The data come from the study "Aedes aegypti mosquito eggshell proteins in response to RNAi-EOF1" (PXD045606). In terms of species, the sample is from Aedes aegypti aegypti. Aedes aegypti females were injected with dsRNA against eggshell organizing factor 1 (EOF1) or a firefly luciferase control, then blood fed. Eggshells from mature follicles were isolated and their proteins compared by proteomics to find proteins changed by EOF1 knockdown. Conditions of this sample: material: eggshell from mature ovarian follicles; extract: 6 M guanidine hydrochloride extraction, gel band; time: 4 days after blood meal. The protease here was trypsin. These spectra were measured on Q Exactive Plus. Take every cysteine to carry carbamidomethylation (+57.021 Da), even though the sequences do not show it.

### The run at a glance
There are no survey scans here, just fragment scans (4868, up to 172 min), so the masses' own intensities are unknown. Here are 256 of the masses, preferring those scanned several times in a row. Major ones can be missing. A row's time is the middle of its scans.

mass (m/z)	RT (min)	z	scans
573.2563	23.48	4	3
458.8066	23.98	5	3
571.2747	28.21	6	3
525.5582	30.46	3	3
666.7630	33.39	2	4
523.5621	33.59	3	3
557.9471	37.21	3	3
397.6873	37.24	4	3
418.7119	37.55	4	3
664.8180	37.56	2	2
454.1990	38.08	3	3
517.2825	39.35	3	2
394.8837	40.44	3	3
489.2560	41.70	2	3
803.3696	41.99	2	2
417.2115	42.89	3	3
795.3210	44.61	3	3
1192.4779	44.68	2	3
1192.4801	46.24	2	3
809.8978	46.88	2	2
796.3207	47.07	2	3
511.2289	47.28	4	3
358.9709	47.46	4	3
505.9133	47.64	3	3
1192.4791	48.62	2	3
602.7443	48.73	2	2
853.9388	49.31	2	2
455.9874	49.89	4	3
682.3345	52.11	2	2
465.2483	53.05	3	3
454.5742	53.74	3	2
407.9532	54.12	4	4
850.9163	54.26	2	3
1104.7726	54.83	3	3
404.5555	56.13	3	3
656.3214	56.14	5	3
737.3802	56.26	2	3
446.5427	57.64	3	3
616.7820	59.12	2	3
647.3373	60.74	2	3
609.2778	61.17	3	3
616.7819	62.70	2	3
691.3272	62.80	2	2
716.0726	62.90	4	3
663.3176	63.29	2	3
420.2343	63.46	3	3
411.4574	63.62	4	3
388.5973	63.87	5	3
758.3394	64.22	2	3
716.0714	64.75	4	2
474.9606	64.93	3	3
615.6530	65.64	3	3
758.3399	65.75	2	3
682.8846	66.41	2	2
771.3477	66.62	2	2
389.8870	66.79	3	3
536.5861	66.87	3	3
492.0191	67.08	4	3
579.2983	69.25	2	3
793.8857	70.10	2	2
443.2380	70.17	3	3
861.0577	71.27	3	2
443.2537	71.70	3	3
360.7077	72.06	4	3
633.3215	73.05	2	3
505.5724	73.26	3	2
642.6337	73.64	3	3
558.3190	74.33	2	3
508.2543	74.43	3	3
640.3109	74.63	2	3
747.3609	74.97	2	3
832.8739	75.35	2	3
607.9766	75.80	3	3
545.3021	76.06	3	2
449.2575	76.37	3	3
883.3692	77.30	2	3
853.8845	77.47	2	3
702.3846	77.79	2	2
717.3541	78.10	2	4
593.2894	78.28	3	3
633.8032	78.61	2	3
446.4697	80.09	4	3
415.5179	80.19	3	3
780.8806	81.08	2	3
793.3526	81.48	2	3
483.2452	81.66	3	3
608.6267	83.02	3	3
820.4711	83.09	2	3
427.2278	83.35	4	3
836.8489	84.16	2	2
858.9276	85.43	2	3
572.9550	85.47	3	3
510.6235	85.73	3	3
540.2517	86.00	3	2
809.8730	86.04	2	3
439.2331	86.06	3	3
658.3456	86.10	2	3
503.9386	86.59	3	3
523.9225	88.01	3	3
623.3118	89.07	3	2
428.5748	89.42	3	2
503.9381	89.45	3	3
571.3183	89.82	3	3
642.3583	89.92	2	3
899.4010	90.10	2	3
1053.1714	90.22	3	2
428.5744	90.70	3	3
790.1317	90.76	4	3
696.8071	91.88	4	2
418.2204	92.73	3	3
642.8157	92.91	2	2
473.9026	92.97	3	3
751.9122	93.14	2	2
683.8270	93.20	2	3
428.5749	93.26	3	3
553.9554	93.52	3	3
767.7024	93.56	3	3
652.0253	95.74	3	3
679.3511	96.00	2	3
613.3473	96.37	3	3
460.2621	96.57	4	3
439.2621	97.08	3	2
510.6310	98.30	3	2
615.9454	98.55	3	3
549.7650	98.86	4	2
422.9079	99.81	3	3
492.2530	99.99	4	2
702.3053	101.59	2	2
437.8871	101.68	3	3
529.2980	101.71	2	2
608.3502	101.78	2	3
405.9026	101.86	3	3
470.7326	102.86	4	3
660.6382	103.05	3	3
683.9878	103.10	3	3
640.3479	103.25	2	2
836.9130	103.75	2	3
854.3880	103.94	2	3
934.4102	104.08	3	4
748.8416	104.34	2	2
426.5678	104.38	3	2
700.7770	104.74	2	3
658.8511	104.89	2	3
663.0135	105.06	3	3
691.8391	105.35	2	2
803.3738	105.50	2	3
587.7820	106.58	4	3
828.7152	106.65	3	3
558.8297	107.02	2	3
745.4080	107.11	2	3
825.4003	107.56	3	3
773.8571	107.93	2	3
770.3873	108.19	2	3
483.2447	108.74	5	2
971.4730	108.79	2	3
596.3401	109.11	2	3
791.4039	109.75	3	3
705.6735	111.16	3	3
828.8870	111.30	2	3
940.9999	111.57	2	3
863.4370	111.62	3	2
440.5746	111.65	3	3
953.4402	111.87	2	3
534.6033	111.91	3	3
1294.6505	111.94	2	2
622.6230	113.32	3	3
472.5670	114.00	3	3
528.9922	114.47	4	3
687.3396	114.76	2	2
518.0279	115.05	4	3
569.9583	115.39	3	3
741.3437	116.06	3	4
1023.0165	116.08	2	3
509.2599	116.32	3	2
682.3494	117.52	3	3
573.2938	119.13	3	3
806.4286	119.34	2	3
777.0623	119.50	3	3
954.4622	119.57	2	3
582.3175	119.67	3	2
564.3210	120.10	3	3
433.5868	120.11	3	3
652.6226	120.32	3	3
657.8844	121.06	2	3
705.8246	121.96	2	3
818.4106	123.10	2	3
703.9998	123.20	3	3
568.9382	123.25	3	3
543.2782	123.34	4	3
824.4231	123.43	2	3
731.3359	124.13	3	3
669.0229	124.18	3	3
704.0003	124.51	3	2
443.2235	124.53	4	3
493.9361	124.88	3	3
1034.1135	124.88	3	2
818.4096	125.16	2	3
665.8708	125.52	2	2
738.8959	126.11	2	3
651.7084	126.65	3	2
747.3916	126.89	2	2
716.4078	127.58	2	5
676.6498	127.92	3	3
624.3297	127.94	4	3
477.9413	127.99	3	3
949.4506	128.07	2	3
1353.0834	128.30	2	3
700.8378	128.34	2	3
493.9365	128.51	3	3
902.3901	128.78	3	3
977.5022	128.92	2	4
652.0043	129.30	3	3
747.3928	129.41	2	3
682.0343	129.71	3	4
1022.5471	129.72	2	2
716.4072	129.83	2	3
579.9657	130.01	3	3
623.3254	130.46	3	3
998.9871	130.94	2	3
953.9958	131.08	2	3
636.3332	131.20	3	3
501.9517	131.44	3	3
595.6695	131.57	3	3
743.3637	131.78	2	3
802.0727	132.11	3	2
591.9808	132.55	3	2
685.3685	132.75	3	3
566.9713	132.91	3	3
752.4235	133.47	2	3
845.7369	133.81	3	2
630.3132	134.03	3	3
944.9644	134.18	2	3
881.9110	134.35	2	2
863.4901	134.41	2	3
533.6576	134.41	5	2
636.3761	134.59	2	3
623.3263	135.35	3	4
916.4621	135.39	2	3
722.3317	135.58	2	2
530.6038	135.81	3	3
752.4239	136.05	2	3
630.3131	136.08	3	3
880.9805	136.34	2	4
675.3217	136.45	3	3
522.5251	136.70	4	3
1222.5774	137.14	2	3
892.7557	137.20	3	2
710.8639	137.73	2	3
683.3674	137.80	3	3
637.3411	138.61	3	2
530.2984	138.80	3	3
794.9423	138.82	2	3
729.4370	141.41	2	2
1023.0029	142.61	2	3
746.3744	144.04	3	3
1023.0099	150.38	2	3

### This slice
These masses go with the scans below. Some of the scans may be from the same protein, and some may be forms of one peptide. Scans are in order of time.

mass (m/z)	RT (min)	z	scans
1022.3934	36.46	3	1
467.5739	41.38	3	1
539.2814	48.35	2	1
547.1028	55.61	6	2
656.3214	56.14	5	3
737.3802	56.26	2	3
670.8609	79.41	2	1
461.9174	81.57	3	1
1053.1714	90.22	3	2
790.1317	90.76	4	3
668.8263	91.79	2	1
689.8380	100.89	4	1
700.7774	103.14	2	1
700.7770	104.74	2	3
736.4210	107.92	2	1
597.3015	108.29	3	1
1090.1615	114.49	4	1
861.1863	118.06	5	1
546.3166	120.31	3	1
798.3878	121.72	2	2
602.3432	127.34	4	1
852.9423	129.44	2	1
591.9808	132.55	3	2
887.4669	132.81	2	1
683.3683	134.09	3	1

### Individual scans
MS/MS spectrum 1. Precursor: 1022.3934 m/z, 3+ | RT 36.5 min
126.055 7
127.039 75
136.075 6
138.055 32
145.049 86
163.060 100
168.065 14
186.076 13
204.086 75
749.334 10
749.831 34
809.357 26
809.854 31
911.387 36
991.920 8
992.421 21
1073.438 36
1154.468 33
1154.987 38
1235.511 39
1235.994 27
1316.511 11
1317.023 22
Annotation:
- 1316.511: y11
Best match: DEDEEEEDVEEGDKTEDHEDKEGDDK
Estimated confidence: uncertain, 60%
Alternatives: none in contention
From: C2H2-type domain-containing protein (5566214, A0A6I8T7V1), if the peptide is right

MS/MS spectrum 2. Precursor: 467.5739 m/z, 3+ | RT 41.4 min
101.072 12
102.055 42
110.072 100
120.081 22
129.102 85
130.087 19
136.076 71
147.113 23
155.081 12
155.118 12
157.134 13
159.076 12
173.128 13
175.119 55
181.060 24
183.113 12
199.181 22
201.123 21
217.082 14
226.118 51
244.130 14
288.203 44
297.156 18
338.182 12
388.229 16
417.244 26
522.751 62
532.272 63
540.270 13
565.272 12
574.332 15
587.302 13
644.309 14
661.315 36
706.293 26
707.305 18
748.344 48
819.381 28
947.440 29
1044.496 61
Annotation:
- 175.119: y1
- 288.203: y2
- 417.244: y3
- 532.272: y4
- 661.315: y5
- 748.344: y6
- 819.381: y7
- 947.440: y9
- 1044.496: y10
- 522.751: y10²⁺
- 644.309: y12²⁺
- 201.123: a2
- 155.081: int(PG)
- 159.076: int(AS)
- 217.082: int(SE)
- 226.118: int(PGA)
- 244.130: int(DK)
- 297.156: int(PGAA)
- 102.055: imm E
Best match: IDKPGAASEDELR
Estimated confidence: secure, 99%
Alternatives: none in contention
From: small monomeric GTPase (AaeL_AAEL010012, Q16U63)

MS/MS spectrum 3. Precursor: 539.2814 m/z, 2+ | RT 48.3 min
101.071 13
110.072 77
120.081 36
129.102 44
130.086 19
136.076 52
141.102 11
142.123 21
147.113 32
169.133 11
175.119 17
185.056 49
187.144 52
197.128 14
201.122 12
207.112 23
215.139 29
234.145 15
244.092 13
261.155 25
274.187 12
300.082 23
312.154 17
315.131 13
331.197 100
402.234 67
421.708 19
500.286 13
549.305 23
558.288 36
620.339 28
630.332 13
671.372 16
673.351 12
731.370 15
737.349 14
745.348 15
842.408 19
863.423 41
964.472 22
Annotation:
- 147.113: y1
- 234.145: y2
- 331.197: y3
- 402.234: y4
- 549.305: y5
- 620.339: y6
- 863.423: y8
- 964.472: y9
- 215.139: b2
- 129.102: y1-H2O
- 130.086: y1-NH3
- 731.370: y7-NH3
- 197.128: b2-H2O
- 312.154: b3-H2O
- 187.144: a2
- 244.092: int(DQ)
- 315.131: int(DQA)
- 101.071: imm Q
- 120.081: imm F
Best match: LTDQAFAPSK
Estimated confidence: secure, 99%
Alternatives: none in contention
From: Deoxyuridine 5'-triphosphate nucleotidohydrolase (AaeL_AAEL012629, A0A1S4FX18)

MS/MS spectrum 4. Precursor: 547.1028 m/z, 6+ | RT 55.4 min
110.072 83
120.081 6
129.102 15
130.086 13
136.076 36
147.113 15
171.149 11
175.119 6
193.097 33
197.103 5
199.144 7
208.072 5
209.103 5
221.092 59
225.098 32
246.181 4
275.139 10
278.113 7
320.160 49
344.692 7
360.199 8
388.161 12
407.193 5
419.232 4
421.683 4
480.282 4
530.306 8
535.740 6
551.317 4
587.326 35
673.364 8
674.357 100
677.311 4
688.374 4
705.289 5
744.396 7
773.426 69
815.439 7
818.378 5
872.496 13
Annotation:
- 147.113: y1
- 246.181: y2
- 480.282: y4
- 551.317: y5
- 688.374: y6
- 344.692: y6²⁺
- 225.098: b2
- 388.161: b3
- 705.289: b6
- 421.683: b7²⁺
- 535.740: b9²⁺
- 677.311: b12²⁺
- 818.378: b22³⁺
- 129.102: y1-H2O
- 130.086: y1-NH3
- 197.103: a2
- 110.072: imm H
- 136.076: imm Y
Best match: SHYPGYHVEPVSHGYHAAHNVIHHAYAVK
Estimated confidence: probable, 90%
Alternatives: none in contention
From: Uncharacterized protein (110675201, A0A6I8U7R8)

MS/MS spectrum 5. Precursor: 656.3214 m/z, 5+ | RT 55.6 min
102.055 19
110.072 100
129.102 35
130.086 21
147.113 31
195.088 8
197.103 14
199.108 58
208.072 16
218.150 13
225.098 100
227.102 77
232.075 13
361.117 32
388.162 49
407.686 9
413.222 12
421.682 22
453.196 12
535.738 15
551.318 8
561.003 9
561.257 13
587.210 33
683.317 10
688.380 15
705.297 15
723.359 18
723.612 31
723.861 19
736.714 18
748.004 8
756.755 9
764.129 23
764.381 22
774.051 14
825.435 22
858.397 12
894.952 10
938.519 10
The same neutral mass as scan 4, in a different charge state and at about the same time. Shared peaks include scan 4's b2, b3, b6, b7²⁺, b9²⁺, y1, y5 and y6.
Annotation:
- 147.113: y1
- 551.318: y5
- 688.380: y6
- 825.435: y7
- 413.222: y7²⁺
- 938.519: y8
- 736.714: y20³⁺
- 225.098: b2
- 388.162: b3
- 705.297: b6
- 421.682: b7²⁺
- 535.738: b9²⁺
- 129.102: y1-H2O
- 130.086: y1-NH3
- 197.103: a2
- 195.088: int(HG)
- 199.108: int(EP-CO)
- 227.102: int(EP)
- 683.317: int(PGYHVE)
- 102.055: imm E
- 110.072: imm H
Best match: SHYPGYHVEPVSHGYHAAHNVIHHAYAVK
Estimated confidence: probable, 90%
Alternatives: none in contention
From: Uncharacterized protein (110675201, A0A6I8U7R8)

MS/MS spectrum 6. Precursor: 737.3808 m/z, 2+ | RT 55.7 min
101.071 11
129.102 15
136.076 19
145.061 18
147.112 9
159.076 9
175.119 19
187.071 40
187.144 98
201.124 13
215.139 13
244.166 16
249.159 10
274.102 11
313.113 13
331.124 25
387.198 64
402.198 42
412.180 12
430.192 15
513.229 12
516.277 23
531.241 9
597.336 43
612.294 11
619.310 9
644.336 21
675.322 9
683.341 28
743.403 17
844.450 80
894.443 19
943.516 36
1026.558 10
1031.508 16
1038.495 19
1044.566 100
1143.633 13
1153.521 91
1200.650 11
Annotation:
- 147.112: y1
- 244.166: y2
- 516.277: y5
- 644.336: y6
- 743.403: y7
- 844.450: y8
- 943.516: y9
- 1044.566: y10
- 1143.633: y11
- 1200.650: y12
- 145.061: b2
- 274.102: b3
- 331.124: b4
- 430.192: b5
- 531.241: b6
- 129.102: y1-H2O
- 1026.558: y10-H2O
- 313.113: b4-H2O
- 412.180: b5-H2O
- 513.229: b6-H2O
- 612.294: b7-H2O
- 402.198: a5
- 159.076: int(GE-CO)
- 187.071: int(GE)
- 201.124: int(VT)
- 101.071: imm Q
Best match: SGEGVTVTVQGNTPK
Estimated confidence: secure, 99%
Alternatives: none in contention
From: Uncharacterized protein (110676568, A0A6I8U1W5)

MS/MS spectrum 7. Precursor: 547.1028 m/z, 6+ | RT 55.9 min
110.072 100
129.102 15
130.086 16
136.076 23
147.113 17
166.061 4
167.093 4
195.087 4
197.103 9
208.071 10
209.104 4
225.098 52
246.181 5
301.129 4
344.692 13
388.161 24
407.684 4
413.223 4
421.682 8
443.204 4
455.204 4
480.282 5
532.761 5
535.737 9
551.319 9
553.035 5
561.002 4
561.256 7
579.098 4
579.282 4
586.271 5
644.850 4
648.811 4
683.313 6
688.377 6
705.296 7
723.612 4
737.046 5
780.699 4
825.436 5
Same precursor as scan 4. Recurring here: scan 4's b7²⁺, b9²⁺, y1, y2, y4, y5, y6 and y6²⁺.
Annotation:
- 147.113: y1
- 246.181: y2
- 480.282: y4
- 551.319: y5
- 688.377: y6
- 344.692: y6²⁺
- 825.436: y7
- 413.223: y7²⁺
- 644.850: y11²⁺
- 225.098: b2
- 388.161: b3
- 705.296: b6
- 421.682: b7²⁺
- 535.737: b9²⁺
- 780.699: b21³⁺
- 129.102: y1-H2O
- 130.086: y1-NH3
- 197.103: a2
- 167.093: int(HG-CO)
- 195.087: int(HG)
- 209.104: int(HA)
- 301.129: int(HY)
- 443.204: int(YHAA)
- 455.204: int(HYPG)
- 683.313: int(PGYHVE)
- 110.072: imm H
- 136.076: imm Y
Best match: SHYPGYHVEPVSHGYHAAHNVIHHAYAVK
Estimated confidence: probable, 90%
Alternatives: none in contention
From: Uncharacterized protein (110675201, A0A6I8U7R8)

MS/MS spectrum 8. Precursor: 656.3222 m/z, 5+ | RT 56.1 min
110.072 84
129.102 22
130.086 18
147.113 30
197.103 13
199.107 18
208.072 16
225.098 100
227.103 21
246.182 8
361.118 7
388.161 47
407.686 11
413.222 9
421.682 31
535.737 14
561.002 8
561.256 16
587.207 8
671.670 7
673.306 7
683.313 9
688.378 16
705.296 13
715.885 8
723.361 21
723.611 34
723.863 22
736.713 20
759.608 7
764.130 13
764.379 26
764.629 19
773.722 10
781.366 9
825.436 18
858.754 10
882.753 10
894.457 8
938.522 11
Same neutral mass as scan 4, in a different charge state. The peaks in common include that scan's b2, b3, b6, b7²⁺, b9²⁺, y1, y2 and y6.
Annotation:
- 147.113: y1
- 246.182: y2
- 688.378: y6
- 825.436: y7
- 413.222: y7²⁺
- 938.522: y8
- 715.885: y13²⁺
- 894.457: y16²⁺
- 736.713: y20³⁺
- 225.098: b2
- 388.161: b3
- 705.296: b6
- 421.682: b7²⁺
- 535.737: b9²⁺
- 129.102: y1-H2O
- 130.086: y1-NH3
- 197.103: a2
- 199.107: int(EP-CO)
- 227.103: int(EP)
- 683.313: int(PGYHVE)
- 110.072: imm H
Best match: SHYPGYHVEPVSHGYHAAHNVIHHAYAVK
Estimated confidence: probable, 90%
Alternatives: none in contention
From: Uncharacterized protein (110675201, A0A6I8U7R8)

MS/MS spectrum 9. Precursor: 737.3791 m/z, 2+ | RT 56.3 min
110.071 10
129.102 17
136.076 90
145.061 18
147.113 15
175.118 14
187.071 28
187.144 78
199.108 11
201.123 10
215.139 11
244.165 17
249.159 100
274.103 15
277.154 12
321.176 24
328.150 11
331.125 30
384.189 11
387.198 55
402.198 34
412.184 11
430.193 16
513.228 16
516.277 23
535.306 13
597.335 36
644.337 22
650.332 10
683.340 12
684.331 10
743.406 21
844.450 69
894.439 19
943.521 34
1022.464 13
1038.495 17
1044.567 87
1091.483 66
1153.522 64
Same precursor as scan 6. Shared peaks include scan 6's y1, y2, y5, y6, y7, y8, y9 and y10.
Annotation:
- 147.113: y1
- 244.165: y2
- 516.277: y5
- 644.337: y6
- 743.406: y7
- 844.450: y8
- 943.521: y9
- 1044.567: y10
- 145.061: b2
- 274.103: b3
- 331.125: b4
- 430.193: b5
- 129.102: y1-H2O
- 412.184: b5-H2O
- 513.228: b6-H2O
- 402.198: a5
Best match: SGEGVTVTVQGNTPK
Estimated confidence: secure, 99%
Alternatives: none in contention
From: Uncharacterized protein (110676568, A0A6I8U1W5)

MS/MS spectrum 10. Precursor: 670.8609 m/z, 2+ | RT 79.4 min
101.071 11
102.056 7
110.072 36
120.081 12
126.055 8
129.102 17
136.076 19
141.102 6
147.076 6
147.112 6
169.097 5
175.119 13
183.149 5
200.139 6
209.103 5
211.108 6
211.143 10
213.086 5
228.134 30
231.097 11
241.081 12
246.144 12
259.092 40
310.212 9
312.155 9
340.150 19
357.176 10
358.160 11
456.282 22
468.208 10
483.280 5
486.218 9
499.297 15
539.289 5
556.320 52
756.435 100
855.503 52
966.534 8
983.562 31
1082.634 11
Annotation:
- 175.119: y1
- 499.297: y4
- 556.320: y5
- 756.435: y7
- 855.503: y8
- 983.562: y9
- 1082.634: y10
- 259.092: b2
- 358.160: b3
- 486.218: b4
- 539.289: y5-NH3
- 966.534: y9-NH3
- 483.280: y9-H2O²⁺
- 241.081: b2-H2O
- 340.150: b3-H2O
- 468.208: b4-H2O
- 102.056: a1
- 231.097: a2
- 200.139: int(VQ-CO)
- 228.134: int(VQ)
- 357.176: int(EVQ)
- 101.071: imm Q
Best match: EEVQVSLGPQVR
Estimated confidence: secure, 99%
Alternatives: none in contention
From: Small ribosomal subunit protein uS11 (RpS14, Q1HR24)

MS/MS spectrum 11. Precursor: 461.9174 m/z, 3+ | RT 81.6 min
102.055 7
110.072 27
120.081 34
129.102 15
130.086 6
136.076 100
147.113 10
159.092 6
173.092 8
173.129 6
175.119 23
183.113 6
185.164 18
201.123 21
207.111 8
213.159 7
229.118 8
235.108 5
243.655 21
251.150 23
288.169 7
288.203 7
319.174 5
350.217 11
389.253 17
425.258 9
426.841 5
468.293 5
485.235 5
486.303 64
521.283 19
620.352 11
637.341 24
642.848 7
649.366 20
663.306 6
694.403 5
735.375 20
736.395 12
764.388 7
Annotation:
- 175.119: y1
- 288.203: y2
- 389.253: y3
- 486.303: y4
- 243.655: y4²⁺
- 649.366: y5
- 764.388: y6
- 251.150: b2
- 350.217: b3
- 521.283: b5
- 620.352: b6
- 735.375: b7
- 468.293: y4-H2O
- 110.072: imm H
- 136.076: imm Y
Best match: LHVGNVDYPTIR
Estimated confidence: secure, 99%
Alternatives: none in contention
From: AAEL000786-PA (AaeL_AAEL000786, Q17NA1)

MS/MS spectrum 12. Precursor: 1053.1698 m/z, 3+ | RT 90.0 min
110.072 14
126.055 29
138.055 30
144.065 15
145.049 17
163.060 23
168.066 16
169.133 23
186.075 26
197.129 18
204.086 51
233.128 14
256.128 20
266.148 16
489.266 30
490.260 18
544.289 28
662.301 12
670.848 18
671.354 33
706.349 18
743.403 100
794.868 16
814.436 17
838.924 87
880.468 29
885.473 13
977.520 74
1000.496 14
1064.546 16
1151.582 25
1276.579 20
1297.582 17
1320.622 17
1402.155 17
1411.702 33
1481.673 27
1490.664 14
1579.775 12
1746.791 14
Annotation:
- 544.289: y4
- 880.468: y8
- 977.520: y9
- 489.266: y9²⁺
- 1064.546: y10
- 1151.582: y11
- 1411.702: y13
- 706.349: y13²⁺
- 1579.775: y15
- 838.924: y16²⁺
- 1320.622: y24²⁺
- 1402.155: y25²⁺
- 256.128: b3
- 1297.582: b11
- 1481.673: b13
- 1746.791: b16
- 169.133: int(PV-CO)
- 197.129: int(PV)
- 266.148: int(PPA)
- 110.072: imm H
Best match: SAPVYESM[Oxidation]RPYPSPPAPYSSPPPAAPYHK
Estimated confidence: probable, 90%
Alternatives: none in contention
From: AAEL011300-PA (AaeL_AAEL011300, Q16QG0)

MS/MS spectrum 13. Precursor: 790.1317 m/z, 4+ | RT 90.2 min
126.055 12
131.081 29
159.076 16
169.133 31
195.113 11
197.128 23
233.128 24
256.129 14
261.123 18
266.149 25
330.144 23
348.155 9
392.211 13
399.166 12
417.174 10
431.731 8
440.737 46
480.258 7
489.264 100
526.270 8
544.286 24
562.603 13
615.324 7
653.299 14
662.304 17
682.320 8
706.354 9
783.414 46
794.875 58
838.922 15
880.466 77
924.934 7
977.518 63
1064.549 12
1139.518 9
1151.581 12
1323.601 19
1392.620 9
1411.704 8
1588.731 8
Same neutral mass as scan 12, in a different charge state and at about the same time. The peaks in common include that scan's y8, y9, y9²⁺, y10, y11, y13, y13²⁺ and y16²⁺.
Annotation:
- 544.286: y4
- 615.324: y5
- 783.414: y7
- 392.211: y7²⁺
- 880.466: y8
- 440.737: y8²⁺
- 977.518: y9
- 489.264: y9²⁺
- 1064.549: y10
- 1151.581: y11
- 1411.704: y13
- 706.354: y13²⁺
- 838.922: y16²⁺
- 159.076: b2
- 256.129: b3
- 1139.518: b21²⁺
- 131.081: a2
- 169.133: int(PV-CO)
- 195.113: int(PP)
- 197.128: int(PV)
- 233.128: int(PY-CO)
- 261.123: int(PY)
- 266.149: int(PPA)
- 330.144: int(YPS-H2O)
- 348.155: int(YPS)
Best match: SAPVYESM[Oxidation]RPYPSPPAPYSSPPPAAPYHK
Estimated confidence: probable, 90%
Alternatives: none in contention
From: AAEL011300-PA (AaeL_AAEL011300, Q16QG0)

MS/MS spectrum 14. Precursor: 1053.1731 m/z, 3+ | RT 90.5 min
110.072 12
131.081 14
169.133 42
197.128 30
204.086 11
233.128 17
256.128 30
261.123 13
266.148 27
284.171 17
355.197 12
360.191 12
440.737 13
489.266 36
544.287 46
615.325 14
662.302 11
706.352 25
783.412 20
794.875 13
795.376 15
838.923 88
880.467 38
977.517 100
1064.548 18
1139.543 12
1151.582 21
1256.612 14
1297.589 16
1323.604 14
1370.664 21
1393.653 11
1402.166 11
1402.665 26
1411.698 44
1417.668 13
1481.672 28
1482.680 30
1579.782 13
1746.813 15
Same neutral mass as scan 13, in a different charge state and at about the same time. The peaks in common include scan 13's y8²⁺, y9, y9²⁺, y10, y11, y13, y13²⁺ and y16²⁺.
Annotation:
- 284.171: y2
- 544.287: y4
- 615.325: y5
- 783.412: y7
- 880.467: y8
- 440.737: y8²⁺
- 977.517: y9
- 489.266: y9²⁺
- 1064.548: y10
- 1151.582: y11
- 1411.698: y13
- 706.352: y13²⁺
- 1579.782: y15
- 838.923: y16²⁺
- 1402.166: y25²⁺
- 256.128: b3
- 355.197: b4
- 1297.589: b11
- 1481.672: b13
- 1746.813: b16
- 1393.653: y25-NH3²⁺
- 1417.668: b13-CH4SO
- 131.081: a2
- 169.133: int(PV-CO)
- 197.128: int(PV)
- 233.128: int(PY-CO)
- 261.123: int(PY)
- 266.148: int(PPA)
- 360.191: int(PVY)
- 110.072: imm H
- 1402.665: y25²⁺ iso1
- 1482.680: b13 iso1
Best match: SAPVYESM[Oxidation]RPYPSPPAPYSSPPPAAPYHK
Estimated confidence: secure, 99%
Alternatives: none in contention
From: AAEL011300-PA (AaeL_AAEL011300, Q16QG0)

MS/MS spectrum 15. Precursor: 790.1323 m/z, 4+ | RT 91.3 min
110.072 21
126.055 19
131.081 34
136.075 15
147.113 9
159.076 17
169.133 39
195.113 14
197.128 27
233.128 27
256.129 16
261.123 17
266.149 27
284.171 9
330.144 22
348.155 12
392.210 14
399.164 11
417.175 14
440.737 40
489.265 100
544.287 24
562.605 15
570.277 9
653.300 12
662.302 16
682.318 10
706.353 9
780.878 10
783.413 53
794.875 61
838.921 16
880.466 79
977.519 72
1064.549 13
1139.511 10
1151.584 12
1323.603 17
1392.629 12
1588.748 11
The same precursor as scan 13. Recurring here: that scan's y8, y8²⁺, y9, y9²⁺, y10, y11, y13²⁺ and y16²⁺.
Annotation:
- 147.113: y1
- 284.171: y2
- 544.287: y4
- 783.413: y7
- 392.210: y7²⁺
- 880.466: y8
- 440.737: y8²⁺
- 977.519: y9
- 489.265: y9²⁺
- 1064.549: y10
- 1151.584: y11
- 706.353: y13²⁺
- 838.921: y16²⁺
- 159.076: b2
- 256.129: b3
- 131.081: a2
- 169.133: int(PV-CO)
- 195.113: int(PP)
- 197.128: int(PV)
- 233.128: int(PY-CO)
- 261.123: int(PY)
- 266.149: int(PPA)
- 330.144: int(YPS-H2O)
- 348.155: int(YPS)
- 110.072: imm H
- 136.075: imm Y
Best match: SAPVYESM[Oxidation]RPYPSPPAPYSSPPPAAPYHK
Estimated confidence: probable, 90%
Alternatives: none in contention
From: AAEL011300-PA (AaeL_AAEL011300, Q16QG0)

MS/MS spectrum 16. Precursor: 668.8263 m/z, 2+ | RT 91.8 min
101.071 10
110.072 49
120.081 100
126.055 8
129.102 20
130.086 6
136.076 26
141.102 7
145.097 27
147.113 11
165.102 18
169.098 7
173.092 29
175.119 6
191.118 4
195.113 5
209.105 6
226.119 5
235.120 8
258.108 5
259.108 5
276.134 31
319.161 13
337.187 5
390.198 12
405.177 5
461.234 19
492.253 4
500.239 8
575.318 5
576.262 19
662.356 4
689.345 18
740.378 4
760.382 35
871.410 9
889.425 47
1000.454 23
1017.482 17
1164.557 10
Annotation: none
Best match: no peptide assigned

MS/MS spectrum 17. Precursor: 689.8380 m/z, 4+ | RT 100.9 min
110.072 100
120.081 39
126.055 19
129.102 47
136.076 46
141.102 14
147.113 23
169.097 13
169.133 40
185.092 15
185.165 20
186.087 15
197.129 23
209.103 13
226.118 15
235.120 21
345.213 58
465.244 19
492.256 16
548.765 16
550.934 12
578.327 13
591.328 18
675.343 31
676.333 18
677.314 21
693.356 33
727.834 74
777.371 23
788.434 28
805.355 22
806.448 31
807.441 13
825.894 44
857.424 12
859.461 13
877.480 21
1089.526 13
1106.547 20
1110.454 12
Annotation:
- 147.113: y1
- 345.213: y3
- 805.355: y7
- 548.765: y9²⁺
- 677.314: y12²⁺
- 727.834: y13²⁺
- 777.371: y14²⁺
- 825.894: y15²⁺
- 550.934: y15³⁺
- 465.244: b4
- 578.327: b5
- 693.356: b6
- 806.448: b7
- 877.480: b8
- 1106.547: b10
- 129.102: y1-H2O
- 675.343: b6-H2O
- 788.434: b7-H2O
- 859.461: b8-H2O
- 1089.526: b10-NH3
- 169.133: int(PV-CO)
- 186.087: int(AN)
- 197.129: int(PV)
- 110.072: imm H
- 136.076: imm Y
Best match: EVVHIDIANDPVTAADYKESEDPTK
Estimated confidence: secure, 99%
Alternatives: none in contention
From: AAEL004141-PA (AaeL_AAEL004141, A0A1S4F727)

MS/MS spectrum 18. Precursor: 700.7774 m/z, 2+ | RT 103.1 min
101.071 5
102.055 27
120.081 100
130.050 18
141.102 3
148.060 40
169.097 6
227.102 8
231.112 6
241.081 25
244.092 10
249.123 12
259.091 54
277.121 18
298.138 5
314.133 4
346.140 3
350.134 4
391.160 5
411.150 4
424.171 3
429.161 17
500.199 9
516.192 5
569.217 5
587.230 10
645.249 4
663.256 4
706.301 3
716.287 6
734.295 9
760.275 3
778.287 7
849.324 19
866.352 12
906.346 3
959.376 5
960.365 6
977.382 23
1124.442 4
Annotation:
- 148.060: y1
- 424.171: y3
- 169.097: b2
- 298.138: b3
- 500.199: b5
- 587.230: b6
- 734.295: b7
- 849.324: b8
- 977.382: b9
- 1124.442: b10
- 130.050: y1-H2O
- 259.091: y2-H2O
- 569.217: b6-H2O
- 716.287: b7-H2O
- 959.376: b9-H2O
- 141.102: a2
- 706.301: a7
- 227.102: int(PE)
- 244.092: int(DQ)
- 314.133: int(PES)
- 350.134: int(DSF)
- 391.160: int(FDQ)
- 429.161: int(PESD)
- 516.192: int(PESDS)
- 663.256: int(PESDSF)
- 101.071: imm Q
- 102.055: imm E
- 120.081: imm F
Best match: APESDSFDQFEE
Estimated confidence: secure, 99%
Alternatives: none in contention
From: Vitelline membrane protein 15a-1 (15a-1, Q16KE2) (or a close relative)

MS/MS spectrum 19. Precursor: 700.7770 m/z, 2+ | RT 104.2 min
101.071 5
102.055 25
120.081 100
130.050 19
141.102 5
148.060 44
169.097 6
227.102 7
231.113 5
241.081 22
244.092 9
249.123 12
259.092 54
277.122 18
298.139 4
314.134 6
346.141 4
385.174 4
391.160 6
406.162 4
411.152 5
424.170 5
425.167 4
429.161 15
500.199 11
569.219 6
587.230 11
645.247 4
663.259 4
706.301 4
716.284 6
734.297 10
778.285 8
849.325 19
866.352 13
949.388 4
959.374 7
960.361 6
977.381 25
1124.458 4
The same precursor as scan 18. Recurring here: scan 18's b5, b6, b7, b8, b9, b10, y1 and y3.
Annotation:
- 148.060: y1
- 424.170: y3
- 169.097: b2
- 298.139: b3
- 385.174: b4
- 500.199: b5
- 587.230: b6
- 734.297: b7
- 849.325: b8
- 977.381: b9
- 1124.458: b10
- 130.050: y1-H2O
- 259.092: y2-H2O
- 406.162: y3-H2O
- 569.219: b6-H2O
- 716.284: b7-H2O
- 959.374: b9-H2O
- 960.361: b9-NH3
- 141.102: a2
- 706.301: a7
- 949.388: a9
- 227.102: int(PE)
- 244.092: int(DQ)
- 314.134: int(PES)
- 391.160: int(FDQ)
- 429.161: int(PESD)
- 663.259: int(PESDSF)
- 101.071: imm Q
- 102.055: imm E
- 120.081: imm F
Best match: APESDSFDQFEE
Estimated confidence: secure, 98%
Alternatives: none in contention
From: Vitelline membrane protein 15a-1 (15a-1, Q16KE2) (or a close relative)

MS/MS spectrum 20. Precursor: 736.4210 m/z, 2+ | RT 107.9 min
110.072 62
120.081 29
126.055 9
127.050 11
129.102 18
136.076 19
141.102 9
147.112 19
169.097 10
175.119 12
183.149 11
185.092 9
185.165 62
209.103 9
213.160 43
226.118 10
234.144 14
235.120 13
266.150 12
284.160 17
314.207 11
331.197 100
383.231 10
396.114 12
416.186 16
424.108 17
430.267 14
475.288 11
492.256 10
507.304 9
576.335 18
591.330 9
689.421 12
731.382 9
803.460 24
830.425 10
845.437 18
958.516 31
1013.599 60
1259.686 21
Annotation:
- 147.112: y1
- 234.144: y2
- 331.197: y3
- 430.267: y4
- 845.437: y8
- 958.516: y9
- 1259.686: y12
- 213.160: b2
- 314.207: b3
- 129.102: y1-H2O
- 383.231: b4-H2O
- 185.165: a2
- 185.092: int(PS)
- 266.150: int(VPS-H2O)
- 284.160: int(VPS)
Best match: IVTSLLDSNVVPSK
Estimated confidence: secure, 99%
Alternatives: none in contention
From: AAEL000786-PA (AaeL_AAEL000786, Q17NA1)

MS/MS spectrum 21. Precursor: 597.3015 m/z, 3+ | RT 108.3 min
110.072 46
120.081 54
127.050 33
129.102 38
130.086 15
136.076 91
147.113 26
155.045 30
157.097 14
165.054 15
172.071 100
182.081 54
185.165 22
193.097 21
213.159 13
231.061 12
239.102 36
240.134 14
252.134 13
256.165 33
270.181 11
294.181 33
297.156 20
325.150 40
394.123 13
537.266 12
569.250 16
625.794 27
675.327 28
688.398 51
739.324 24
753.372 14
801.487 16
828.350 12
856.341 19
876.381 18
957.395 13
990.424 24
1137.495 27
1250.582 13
Annotation:
- 147.113: y1
- 294.181: y2
- 537.266: y4
- 739.324: y6
- 876.381: y7
- 990.424: y8
- 1137.495: y9
- 569.250: y9²⁺
- 1250.582: y10
- 625.794: y10²⁺
- 675.327: y11²⁺
- 753.372: y13²⁺
- 172.071: b2
- 129.102: y1-H2O
- 130.086: y1-NH3
- 155.045: b2-NH3
- 325.150: b4-NH3
- 157.097: int(GV)
- 185.165: int(VL-CO)
- 213.159: int(VL)
- 256.165: int(GVV)
- 270.181: int(LGV)
- 110.072: imm H
- 120.081: imm F
Best match: GNLGVVLFNHSDNEFK
Estimated confidence: secure, 99%
Alternatives: none in contention
From: Deoxyuridine 5'-triphosphate nucleotidohydrolase (AaeL_AAEL012629, A0A1S4FX18)

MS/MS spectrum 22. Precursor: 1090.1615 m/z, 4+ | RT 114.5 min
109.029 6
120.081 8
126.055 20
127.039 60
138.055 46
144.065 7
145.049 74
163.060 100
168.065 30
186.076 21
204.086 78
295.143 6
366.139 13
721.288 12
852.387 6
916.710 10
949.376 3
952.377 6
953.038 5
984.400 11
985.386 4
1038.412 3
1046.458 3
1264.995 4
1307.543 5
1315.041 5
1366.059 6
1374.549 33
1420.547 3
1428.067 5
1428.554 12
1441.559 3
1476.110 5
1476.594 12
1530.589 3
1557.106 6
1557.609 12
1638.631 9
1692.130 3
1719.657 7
Annotation: none
Best match: no confident match

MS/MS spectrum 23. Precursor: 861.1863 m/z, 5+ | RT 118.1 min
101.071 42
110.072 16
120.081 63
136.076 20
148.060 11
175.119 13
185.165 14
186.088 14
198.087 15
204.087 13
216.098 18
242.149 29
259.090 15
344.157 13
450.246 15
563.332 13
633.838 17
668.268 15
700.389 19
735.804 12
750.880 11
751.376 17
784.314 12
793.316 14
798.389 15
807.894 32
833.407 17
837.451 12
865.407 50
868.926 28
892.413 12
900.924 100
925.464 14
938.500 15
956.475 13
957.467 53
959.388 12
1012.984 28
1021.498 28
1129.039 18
Annotation:
- 175.119: y1
- 101.071: a1
- 120.081: imm F
Best match: QPGMMEVNQNIILNNDNIAFGGQNCNNSNNPNGNNNNSR
Estimated confidence: uncertain, 60%
Alternatives: none in contention
From: Guanine nucleotide exchange factor (5577203, A0A6I8TMH9), if the peptide is right

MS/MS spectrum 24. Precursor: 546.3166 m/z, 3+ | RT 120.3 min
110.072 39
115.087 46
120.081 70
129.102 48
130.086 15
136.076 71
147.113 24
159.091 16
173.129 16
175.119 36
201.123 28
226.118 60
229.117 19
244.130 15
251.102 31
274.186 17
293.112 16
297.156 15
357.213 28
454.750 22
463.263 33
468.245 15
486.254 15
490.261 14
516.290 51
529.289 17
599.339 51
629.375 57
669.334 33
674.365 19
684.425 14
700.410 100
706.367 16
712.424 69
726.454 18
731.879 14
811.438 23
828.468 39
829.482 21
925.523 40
Annotation:
- 175.119: y1
- 516.290: y4
- 629.375: y5
- 700.410: y6
- 828.468: y7
- 925.523: y8
- 463.263: y8²⁺
- 244.130: b2
- 357.213: b3
- 486.254: b4
- 599.339: b5
- 712.424: b6
- 811.438: y7-NH3
- 454.750: y8-NH3²⁺
- 226.118: b2-H2O
- 468.245: b4-H2O
- 684.425: a6
- 201.123: int(DI-CO)
- 229.117: int(DI)
- 297.156: int(PQA)
Best match: KDIELLPQALNNLR
Estimated confidence: secure, 99%
Alternatives: none in contention
From: Multiple inositol polyphosphate phosphatase 1 (AaeL_AAEL015040, Q16ES7)

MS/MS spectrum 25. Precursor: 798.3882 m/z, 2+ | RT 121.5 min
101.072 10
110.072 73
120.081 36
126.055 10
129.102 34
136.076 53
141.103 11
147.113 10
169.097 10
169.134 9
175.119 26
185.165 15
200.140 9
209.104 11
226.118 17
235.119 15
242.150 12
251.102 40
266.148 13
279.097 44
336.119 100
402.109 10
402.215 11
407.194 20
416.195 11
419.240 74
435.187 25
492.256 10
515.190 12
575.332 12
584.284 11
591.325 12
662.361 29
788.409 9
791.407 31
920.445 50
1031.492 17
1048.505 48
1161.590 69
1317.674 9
Annotation:
- 175.119: y1
- 419.240: y3
- 575.332: y5
- 662.361: y6
- 791.407: y7
- 920.445: y8
- 1048.505: y9
- 1161.590: y10
- 1317.674: y12
- 279.097: b2
- 336.119: b3
- 435.187: b4
- 402.215: y3-NH3
- 251.102: a2
- 407.194: a4
- 242.150: int(LQ)
- 101.072: imm Q
- 120.081: imm F
- 136.076: imm Y
Best match: DYGVLQEESGVPFR
Estimated confidence: secure, 99%
Alternatives: none in contention
From: thioredoxin-dependent peroxiredoxin (TPx, Q8WSF6)

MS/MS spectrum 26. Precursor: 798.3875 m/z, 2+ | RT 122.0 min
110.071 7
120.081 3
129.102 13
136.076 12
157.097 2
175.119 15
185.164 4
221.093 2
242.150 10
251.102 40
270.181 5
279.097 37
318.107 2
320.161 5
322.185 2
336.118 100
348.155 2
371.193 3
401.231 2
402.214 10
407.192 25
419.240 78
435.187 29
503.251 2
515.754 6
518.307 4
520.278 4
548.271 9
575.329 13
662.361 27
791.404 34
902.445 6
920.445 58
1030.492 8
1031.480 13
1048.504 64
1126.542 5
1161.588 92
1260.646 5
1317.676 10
The same precursor as scan 25. Shared peaks include scan 25's y3, y5, y6, y7, y8, y9, y10 and y12.
Annotation:
- 175.119: y1
- 322.185: y2
- 419.240: y3
- 518.307: y4
- 575.329: y5
- 662.361: y6
- 791.404: y7
- 920.445: y8
- 1048.504: y9
- 1161.588: y10
- 1260.646: y11
- 1317.676: y12
- 279.097: b2
- 336.118: b3
- 435.187: b4
- 548.271: b5
- 401.231: y3-H2O
- 402.214: y3-NH3
- 1030.492: y9-H2O
- 1031.480: y9-NH3
- 515.754: y9-H2O²⁺
- 318.107: b3-H2O
- 251.102: a2
- 407.192: a4
- 520.278: a5
- 129.102: int(GV-CO)
- 157.097: int(GV)
- 221.093: int(YG)
- 242.150: int(LQ)
- 270.181: int(GVL)
- 320.161: int(YGV)
- 371.193: int(LQE)
- 120.081: imm F
- 136.076: imm Y
Best match: DYGVLQEESGVPFR
Estimated confidence: secure, 99%
Alternatives: none in contention
From: thioredoxin-dependent peroxiredoxin (TPx, Q8WSF6)

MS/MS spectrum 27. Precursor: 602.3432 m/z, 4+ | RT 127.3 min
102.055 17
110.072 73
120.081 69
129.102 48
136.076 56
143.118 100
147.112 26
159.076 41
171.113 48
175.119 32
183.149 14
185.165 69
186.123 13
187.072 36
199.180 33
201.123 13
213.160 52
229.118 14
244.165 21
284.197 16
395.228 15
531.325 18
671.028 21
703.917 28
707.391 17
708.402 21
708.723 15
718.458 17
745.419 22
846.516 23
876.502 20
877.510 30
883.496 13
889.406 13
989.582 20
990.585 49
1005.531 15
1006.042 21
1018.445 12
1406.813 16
Annotation:
- 175.119: y1
- 718.458: y6
- 846.516: y7
- 1406.813: y12
- 703.917: y12²⁺
- 531.325: y14³⁺
- 883.496: y16²⁺
- 1005.531: y18²⁺
- 708.402: y19³⁺
- 171.113: b2
- 284.197: b3
- 143.118: a2
- 185.165: int(VL-CO)
- 186.123: int(GK)
- 201.123: int(LD-CO)
- 213.160: int(VL)
- 229.118: int(LD)
- 102.055: imm E
- 110.072: imm H
- 120.081: imm F
Best match: AVLLDESSGKPINVHQAFVLLR
Estimated confidence: probable, 90%
Alternatives: none in contention
From: Dolichyl-diphosphooligosaccharide--protein glycosyltransferase subunit 2 (AaeL_AAEL010521, Q16SR0)

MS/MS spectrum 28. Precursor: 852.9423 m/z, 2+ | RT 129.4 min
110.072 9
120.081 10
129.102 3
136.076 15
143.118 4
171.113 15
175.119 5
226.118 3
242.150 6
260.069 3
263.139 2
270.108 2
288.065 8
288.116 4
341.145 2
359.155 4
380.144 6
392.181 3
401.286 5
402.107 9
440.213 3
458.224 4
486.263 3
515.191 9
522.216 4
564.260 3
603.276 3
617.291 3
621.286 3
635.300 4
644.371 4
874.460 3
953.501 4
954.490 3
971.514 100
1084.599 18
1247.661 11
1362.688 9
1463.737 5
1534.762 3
Annotation:
- 175.119: y1
- 401.286: y3
- 644.371: y5
- 874.460: y7
- 971.514: y8
- 486.263: y8²⁺
- 1084.599: y9
- 1247.661: y10
- 1362.688: y11
- 1463.737: y12
- 1534.762: y13
- 171.113: b2
- 242.150: b3
- 458.224: b5
- 621.286: b6
- 953.501: y8-H2O
- 954.490: y8-NH3
- 440.213: b5-H2O
- 603.276: b6-H2O
- 143.118: a2
- 270.108: int(ATD-H2O)
- 288.116: int(ATD)
- 341.145: int(TEQ-H2O)
- 359.155: int(TEQ)
- 380.144: int(TDY)
- 392.181: int(DYL)
- 136.076: imm Y
Best match: VAATDYLPTEQDILR
Estimated confidence: secure, 99%
Alternatives: none in contention
From: Guanine nucleotide-binding protein subunit alpha (5573467, A0A6I8TJF8)

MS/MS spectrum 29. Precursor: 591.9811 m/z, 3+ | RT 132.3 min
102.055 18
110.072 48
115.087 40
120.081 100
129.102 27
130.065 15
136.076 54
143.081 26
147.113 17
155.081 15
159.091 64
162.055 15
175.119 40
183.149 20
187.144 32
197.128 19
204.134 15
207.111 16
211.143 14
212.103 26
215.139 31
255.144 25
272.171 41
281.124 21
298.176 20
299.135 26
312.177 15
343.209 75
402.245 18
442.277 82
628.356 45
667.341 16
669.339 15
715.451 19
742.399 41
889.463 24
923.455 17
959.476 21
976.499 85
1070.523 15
Annotation:
- 175.119: y1
- 272.171: y2
- 343.209: y3
- 442.277: y4
- 628.356: y5
- 742.399: y6
- 889.463: y7
- 976.499: y8
- 215.139: b2
- 255.144: y2-NH3
- 959.476: y8-NH3
- 197.128: b2-H2O
- 298.176: b3-H2O
- 667.341: b7-H2O
- 187.144: a2
- 212.103: int(PN)
- 281.124: int(PNS-H2O)
- 299.135: int(PNS)
- 120.081: imm F
- 159.091: imm W
Best match: ITTAPNSISFNWVAPR
Estimated confidence: secure, 99%
Alternatives: none in contention
From: Uncharacterized protein (110676568, A0A6I8U1W5)

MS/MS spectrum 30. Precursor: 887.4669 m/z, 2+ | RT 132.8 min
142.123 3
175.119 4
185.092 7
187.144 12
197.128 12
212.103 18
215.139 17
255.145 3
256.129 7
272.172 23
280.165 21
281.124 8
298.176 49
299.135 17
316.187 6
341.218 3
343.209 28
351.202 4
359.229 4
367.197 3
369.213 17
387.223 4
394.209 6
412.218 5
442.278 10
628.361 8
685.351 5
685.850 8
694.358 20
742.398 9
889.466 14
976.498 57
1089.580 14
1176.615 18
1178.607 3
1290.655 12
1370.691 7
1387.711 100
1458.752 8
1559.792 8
Same neutral mass as scan 29, in a different charge state. Shared peaks include scan 29's y1, y2, y3, y4, y5, y6, y7 and y8.
Annotation:
- 175.119: y1
- 272.172: y2
- 343.209: y3
- 442.278: y4
- 628.361: y5
- 742.398: y6
- 889.466: y7
- 976.498: y8
- 1089.580: y9
- 1176.615: y10
- 1290.655: y11
- 1387.711: y12
- 694.358: y12²⁺
- 1458.752: y13
- 1559.792: y14
- 215.139: b2
- 316.187: b3
- 387.223: b4
- 685.351: b7
- 255.145: y2-NH3
- 1370.691: y12-NH3
- 685.850: y12-NH3²⁺
- 197.128: b2-H2O
- 298.176: b3-H2O
- 369.213: b4-H2O
- 187.144: a2
- 359.229: a4
- 212.103: int(PN)
- 281.124: int(PNS-H2O)
- 299.135: int(PNS)
- 412.218: int(PNSI)
Best match: ITTAPNSISFNWVAPR
Estimated confidence: secure, 99%
Alternatives: none in contention
From: Uncharacterized protein (110676568, A0A6I8U1W5)

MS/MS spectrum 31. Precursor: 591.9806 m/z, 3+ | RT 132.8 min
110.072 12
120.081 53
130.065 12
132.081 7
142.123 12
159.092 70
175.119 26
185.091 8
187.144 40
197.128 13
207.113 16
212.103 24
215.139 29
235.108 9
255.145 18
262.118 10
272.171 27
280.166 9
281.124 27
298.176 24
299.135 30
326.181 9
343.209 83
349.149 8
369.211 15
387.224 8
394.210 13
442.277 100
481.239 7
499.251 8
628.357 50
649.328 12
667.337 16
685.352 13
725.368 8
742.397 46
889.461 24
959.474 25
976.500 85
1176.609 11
The same neutral mass as scan 30, in a different charge state and at about the same time. Shared peaks include scan 30's y2, y3, y4, y5, y6, y7, y8 and y10.
Annotation:
- 175.119: y1
- 272.171: y2
- 343.209: y3
- 442.277: y4
- 628.357: y5
- 742.397: y6
- 889.461: y7
- 976.500: y8
- 1176.609: y10
- 215.139: b2
- 387.224: b4
- 685.352: b7
- 255.145: y2-NH3
- 326.181: y3-NH3
- 725.368: y6-NH3
- 959.474: y8-NH3
- 197.128: b2-H2O
- 298.176: b3-H2O
- 369.211: b4-H2O
- 667.337: b7-H2O
- 187.144: a2
- 207.113: int(SF-CO)
- 212.103: int(PN)
- 235.108: int(SF)
- 262.118: int(FN)
- 281.124: int(PNS-H2O)
- 299.135: int(PNS)
- 349.149: int(SFN)
- 499.251: int(PNSIS)
- 120.081: imm F
- 159.092: imm W
Best match: ITTAPNSISFNWVAPR
Estimated confidence: secure, 99%
Alternatives: none in contention
From: Uncharacterized protein (110676568, A0A6I8U1W5)

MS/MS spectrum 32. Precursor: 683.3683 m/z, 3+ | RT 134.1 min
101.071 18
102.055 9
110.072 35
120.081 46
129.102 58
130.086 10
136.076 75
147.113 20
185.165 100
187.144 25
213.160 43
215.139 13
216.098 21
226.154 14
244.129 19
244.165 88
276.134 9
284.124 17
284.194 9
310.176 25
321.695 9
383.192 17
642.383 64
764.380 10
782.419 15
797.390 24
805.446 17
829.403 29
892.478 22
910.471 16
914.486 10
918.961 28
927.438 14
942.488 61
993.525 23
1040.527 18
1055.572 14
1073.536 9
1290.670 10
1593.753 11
Annotation:
- 147.113: y1
- 642.383: y6
- 321.695: y6²⁺
- 805.446: y7
- 892.478: y8
- 993.525: y9
- 215.139: b2
- 829.403: b7
- 942.488: b8
- 1055.572: b9
- 129.102: y1-H2O
- 130.086: y1-NH3
- 187.144: a2
- 284.124: int(PGE)
- 383.192: int(PGEV)
- 102.055: imm E
- 136.076: imm Y
Best match: TLDDRDLLITSYPGEVLK
Estimated confidence: probable, 90%
Alternatives: none in contention
From: Uncharacterized protein (5566087, A0A6I8TAV1)

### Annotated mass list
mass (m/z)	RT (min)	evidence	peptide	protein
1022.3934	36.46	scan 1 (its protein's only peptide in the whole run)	DEDEEEEDVEEGDKTEDHEDKEGDDK (uncertain)	C2H2-type domain-containing protein (A0A6I8T7V1), if the peptide is right (rests on one peptide)
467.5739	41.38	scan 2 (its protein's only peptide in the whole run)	IDKPGAASEDELR	small monomeric GTPase (Q16U63) (rests on one peptide)
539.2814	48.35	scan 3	LTDQAFAPSK	Deoxyuridine 5'-triphosphate nucleotidohydrolase (A0A1S4FX18)
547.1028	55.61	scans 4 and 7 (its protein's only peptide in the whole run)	SHYPGYHVEPVSHGYHAAHNVIHHAYAVK	Uncharacterized protein (A0A6I8U7R8) (rests on one peptide)
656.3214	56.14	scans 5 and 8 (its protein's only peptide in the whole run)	SHYPGYHVEPVSHGYHAAHNVIHHAYAVK	Uncharacterized protein (A0A6I8U7R8) (rests on one peptide)
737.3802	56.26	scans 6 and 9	SGEGVTVTVQGNTPK	Uncharacterized protein (A0A6I8U1W5)
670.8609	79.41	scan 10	EEVQVSLGPQVR	RpS14
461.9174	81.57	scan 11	LHVGNVDYPTIR	AAEL000786-PA (Q17NA1)
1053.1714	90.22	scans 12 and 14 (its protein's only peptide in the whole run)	SAPVYESM[Oxidation]RPYPSPPAPYSSPPPAAPYHK	AAEL011300-PA (Q16QG0) (rests on one peptide)
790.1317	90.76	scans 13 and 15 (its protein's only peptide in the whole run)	SAPVYESM[Oxidation]RPYPSPPAPYSSPPPAAPYHK	AAEL011300-PA (Q16QG0) (rests on one peptide)
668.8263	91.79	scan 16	no label	-
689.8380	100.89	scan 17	EVVHIDIANDPVTAADYKESEDPTK	AAEL004141-PA (A0A1S4F727)
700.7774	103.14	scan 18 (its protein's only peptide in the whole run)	APESDSFDQFEE	15a-1 (or a close relative) (rests on one peptide)
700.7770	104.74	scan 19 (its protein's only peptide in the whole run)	APESDSFDQFEE	15a-1 (or a close relative) (rests on one peptide)
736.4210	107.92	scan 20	IVTSLLDSNVVPSK	AAEL000786-PA (Q17NA1)
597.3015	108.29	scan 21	GNLGVVLFNHSDNEFK	Deoxyuridine 5'-triphosphate nucleotidohydrolase (A0A1S4FX18)
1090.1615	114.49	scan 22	no label	-
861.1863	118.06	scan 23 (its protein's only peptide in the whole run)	QPGMMEVNQNIILNNDNIAFGGQNCNNSNNPNGNNNNSR (uncertain)	Guanine nucleotide exchange factor (A0A6I8TMH9), if the peptide is right (rests on one peptide)
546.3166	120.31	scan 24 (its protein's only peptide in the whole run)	KDIELLPQALNNLR	Multiple inositol polyphosphate phosphatase 1 (Q16ES7) (rests on one peptide)
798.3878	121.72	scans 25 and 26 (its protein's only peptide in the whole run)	DYGVLQEESGVPFR	TPx (rests on one peptide)
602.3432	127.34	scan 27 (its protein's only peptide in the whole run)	AVLLDESSGKPINVHQAFVLLR	Dolichyl-diphosphooligosaccharide--protein glycosyltransferase subunit 2 (Q16SR0) (rests on one peptide)
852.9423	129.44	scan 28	VAATDYLPTEQDILR	Guanine nucleotide-binding protein subunit alpha (A0A6I8TJF8)
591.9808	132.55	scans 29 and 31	ITTAPNSISFNWVAPR	Uncharacterized protein (A0A6I8U1W5)
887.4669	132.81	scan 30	ITTAPNSISFNWVAPR	Uncharacterized protein (A0A6I8U1W5)
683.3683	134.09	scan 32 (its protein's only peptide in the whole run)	TLDDRDLLITSYPGEVLK	Uncharacterized protein (A0A6I8TAV1) (rests on one peptide)

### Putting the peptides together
- Scans 3 and 21: 2 peptides of Deoxyuridine 5'-triphosphate nucleotidohydrolase (AaeL_AAEL012629, A0A1S4FX18). These scans cover residues 14-23 and 90-105 of its 147 residues.
- Scans 6, 9, 29, 30 and 31: 2 peptides of Uncharacterized protein (110676568, A0A6I8U1W5). These scans cover residues 60-74 and 121-136 of its 167 residues.
- Scans 11 and 20: 2 peptides of AAEL000786-PA (AaeL_AAEL000786, Q17NA1). These scans cover residues 48-59 and 160-173 of its 370 residues.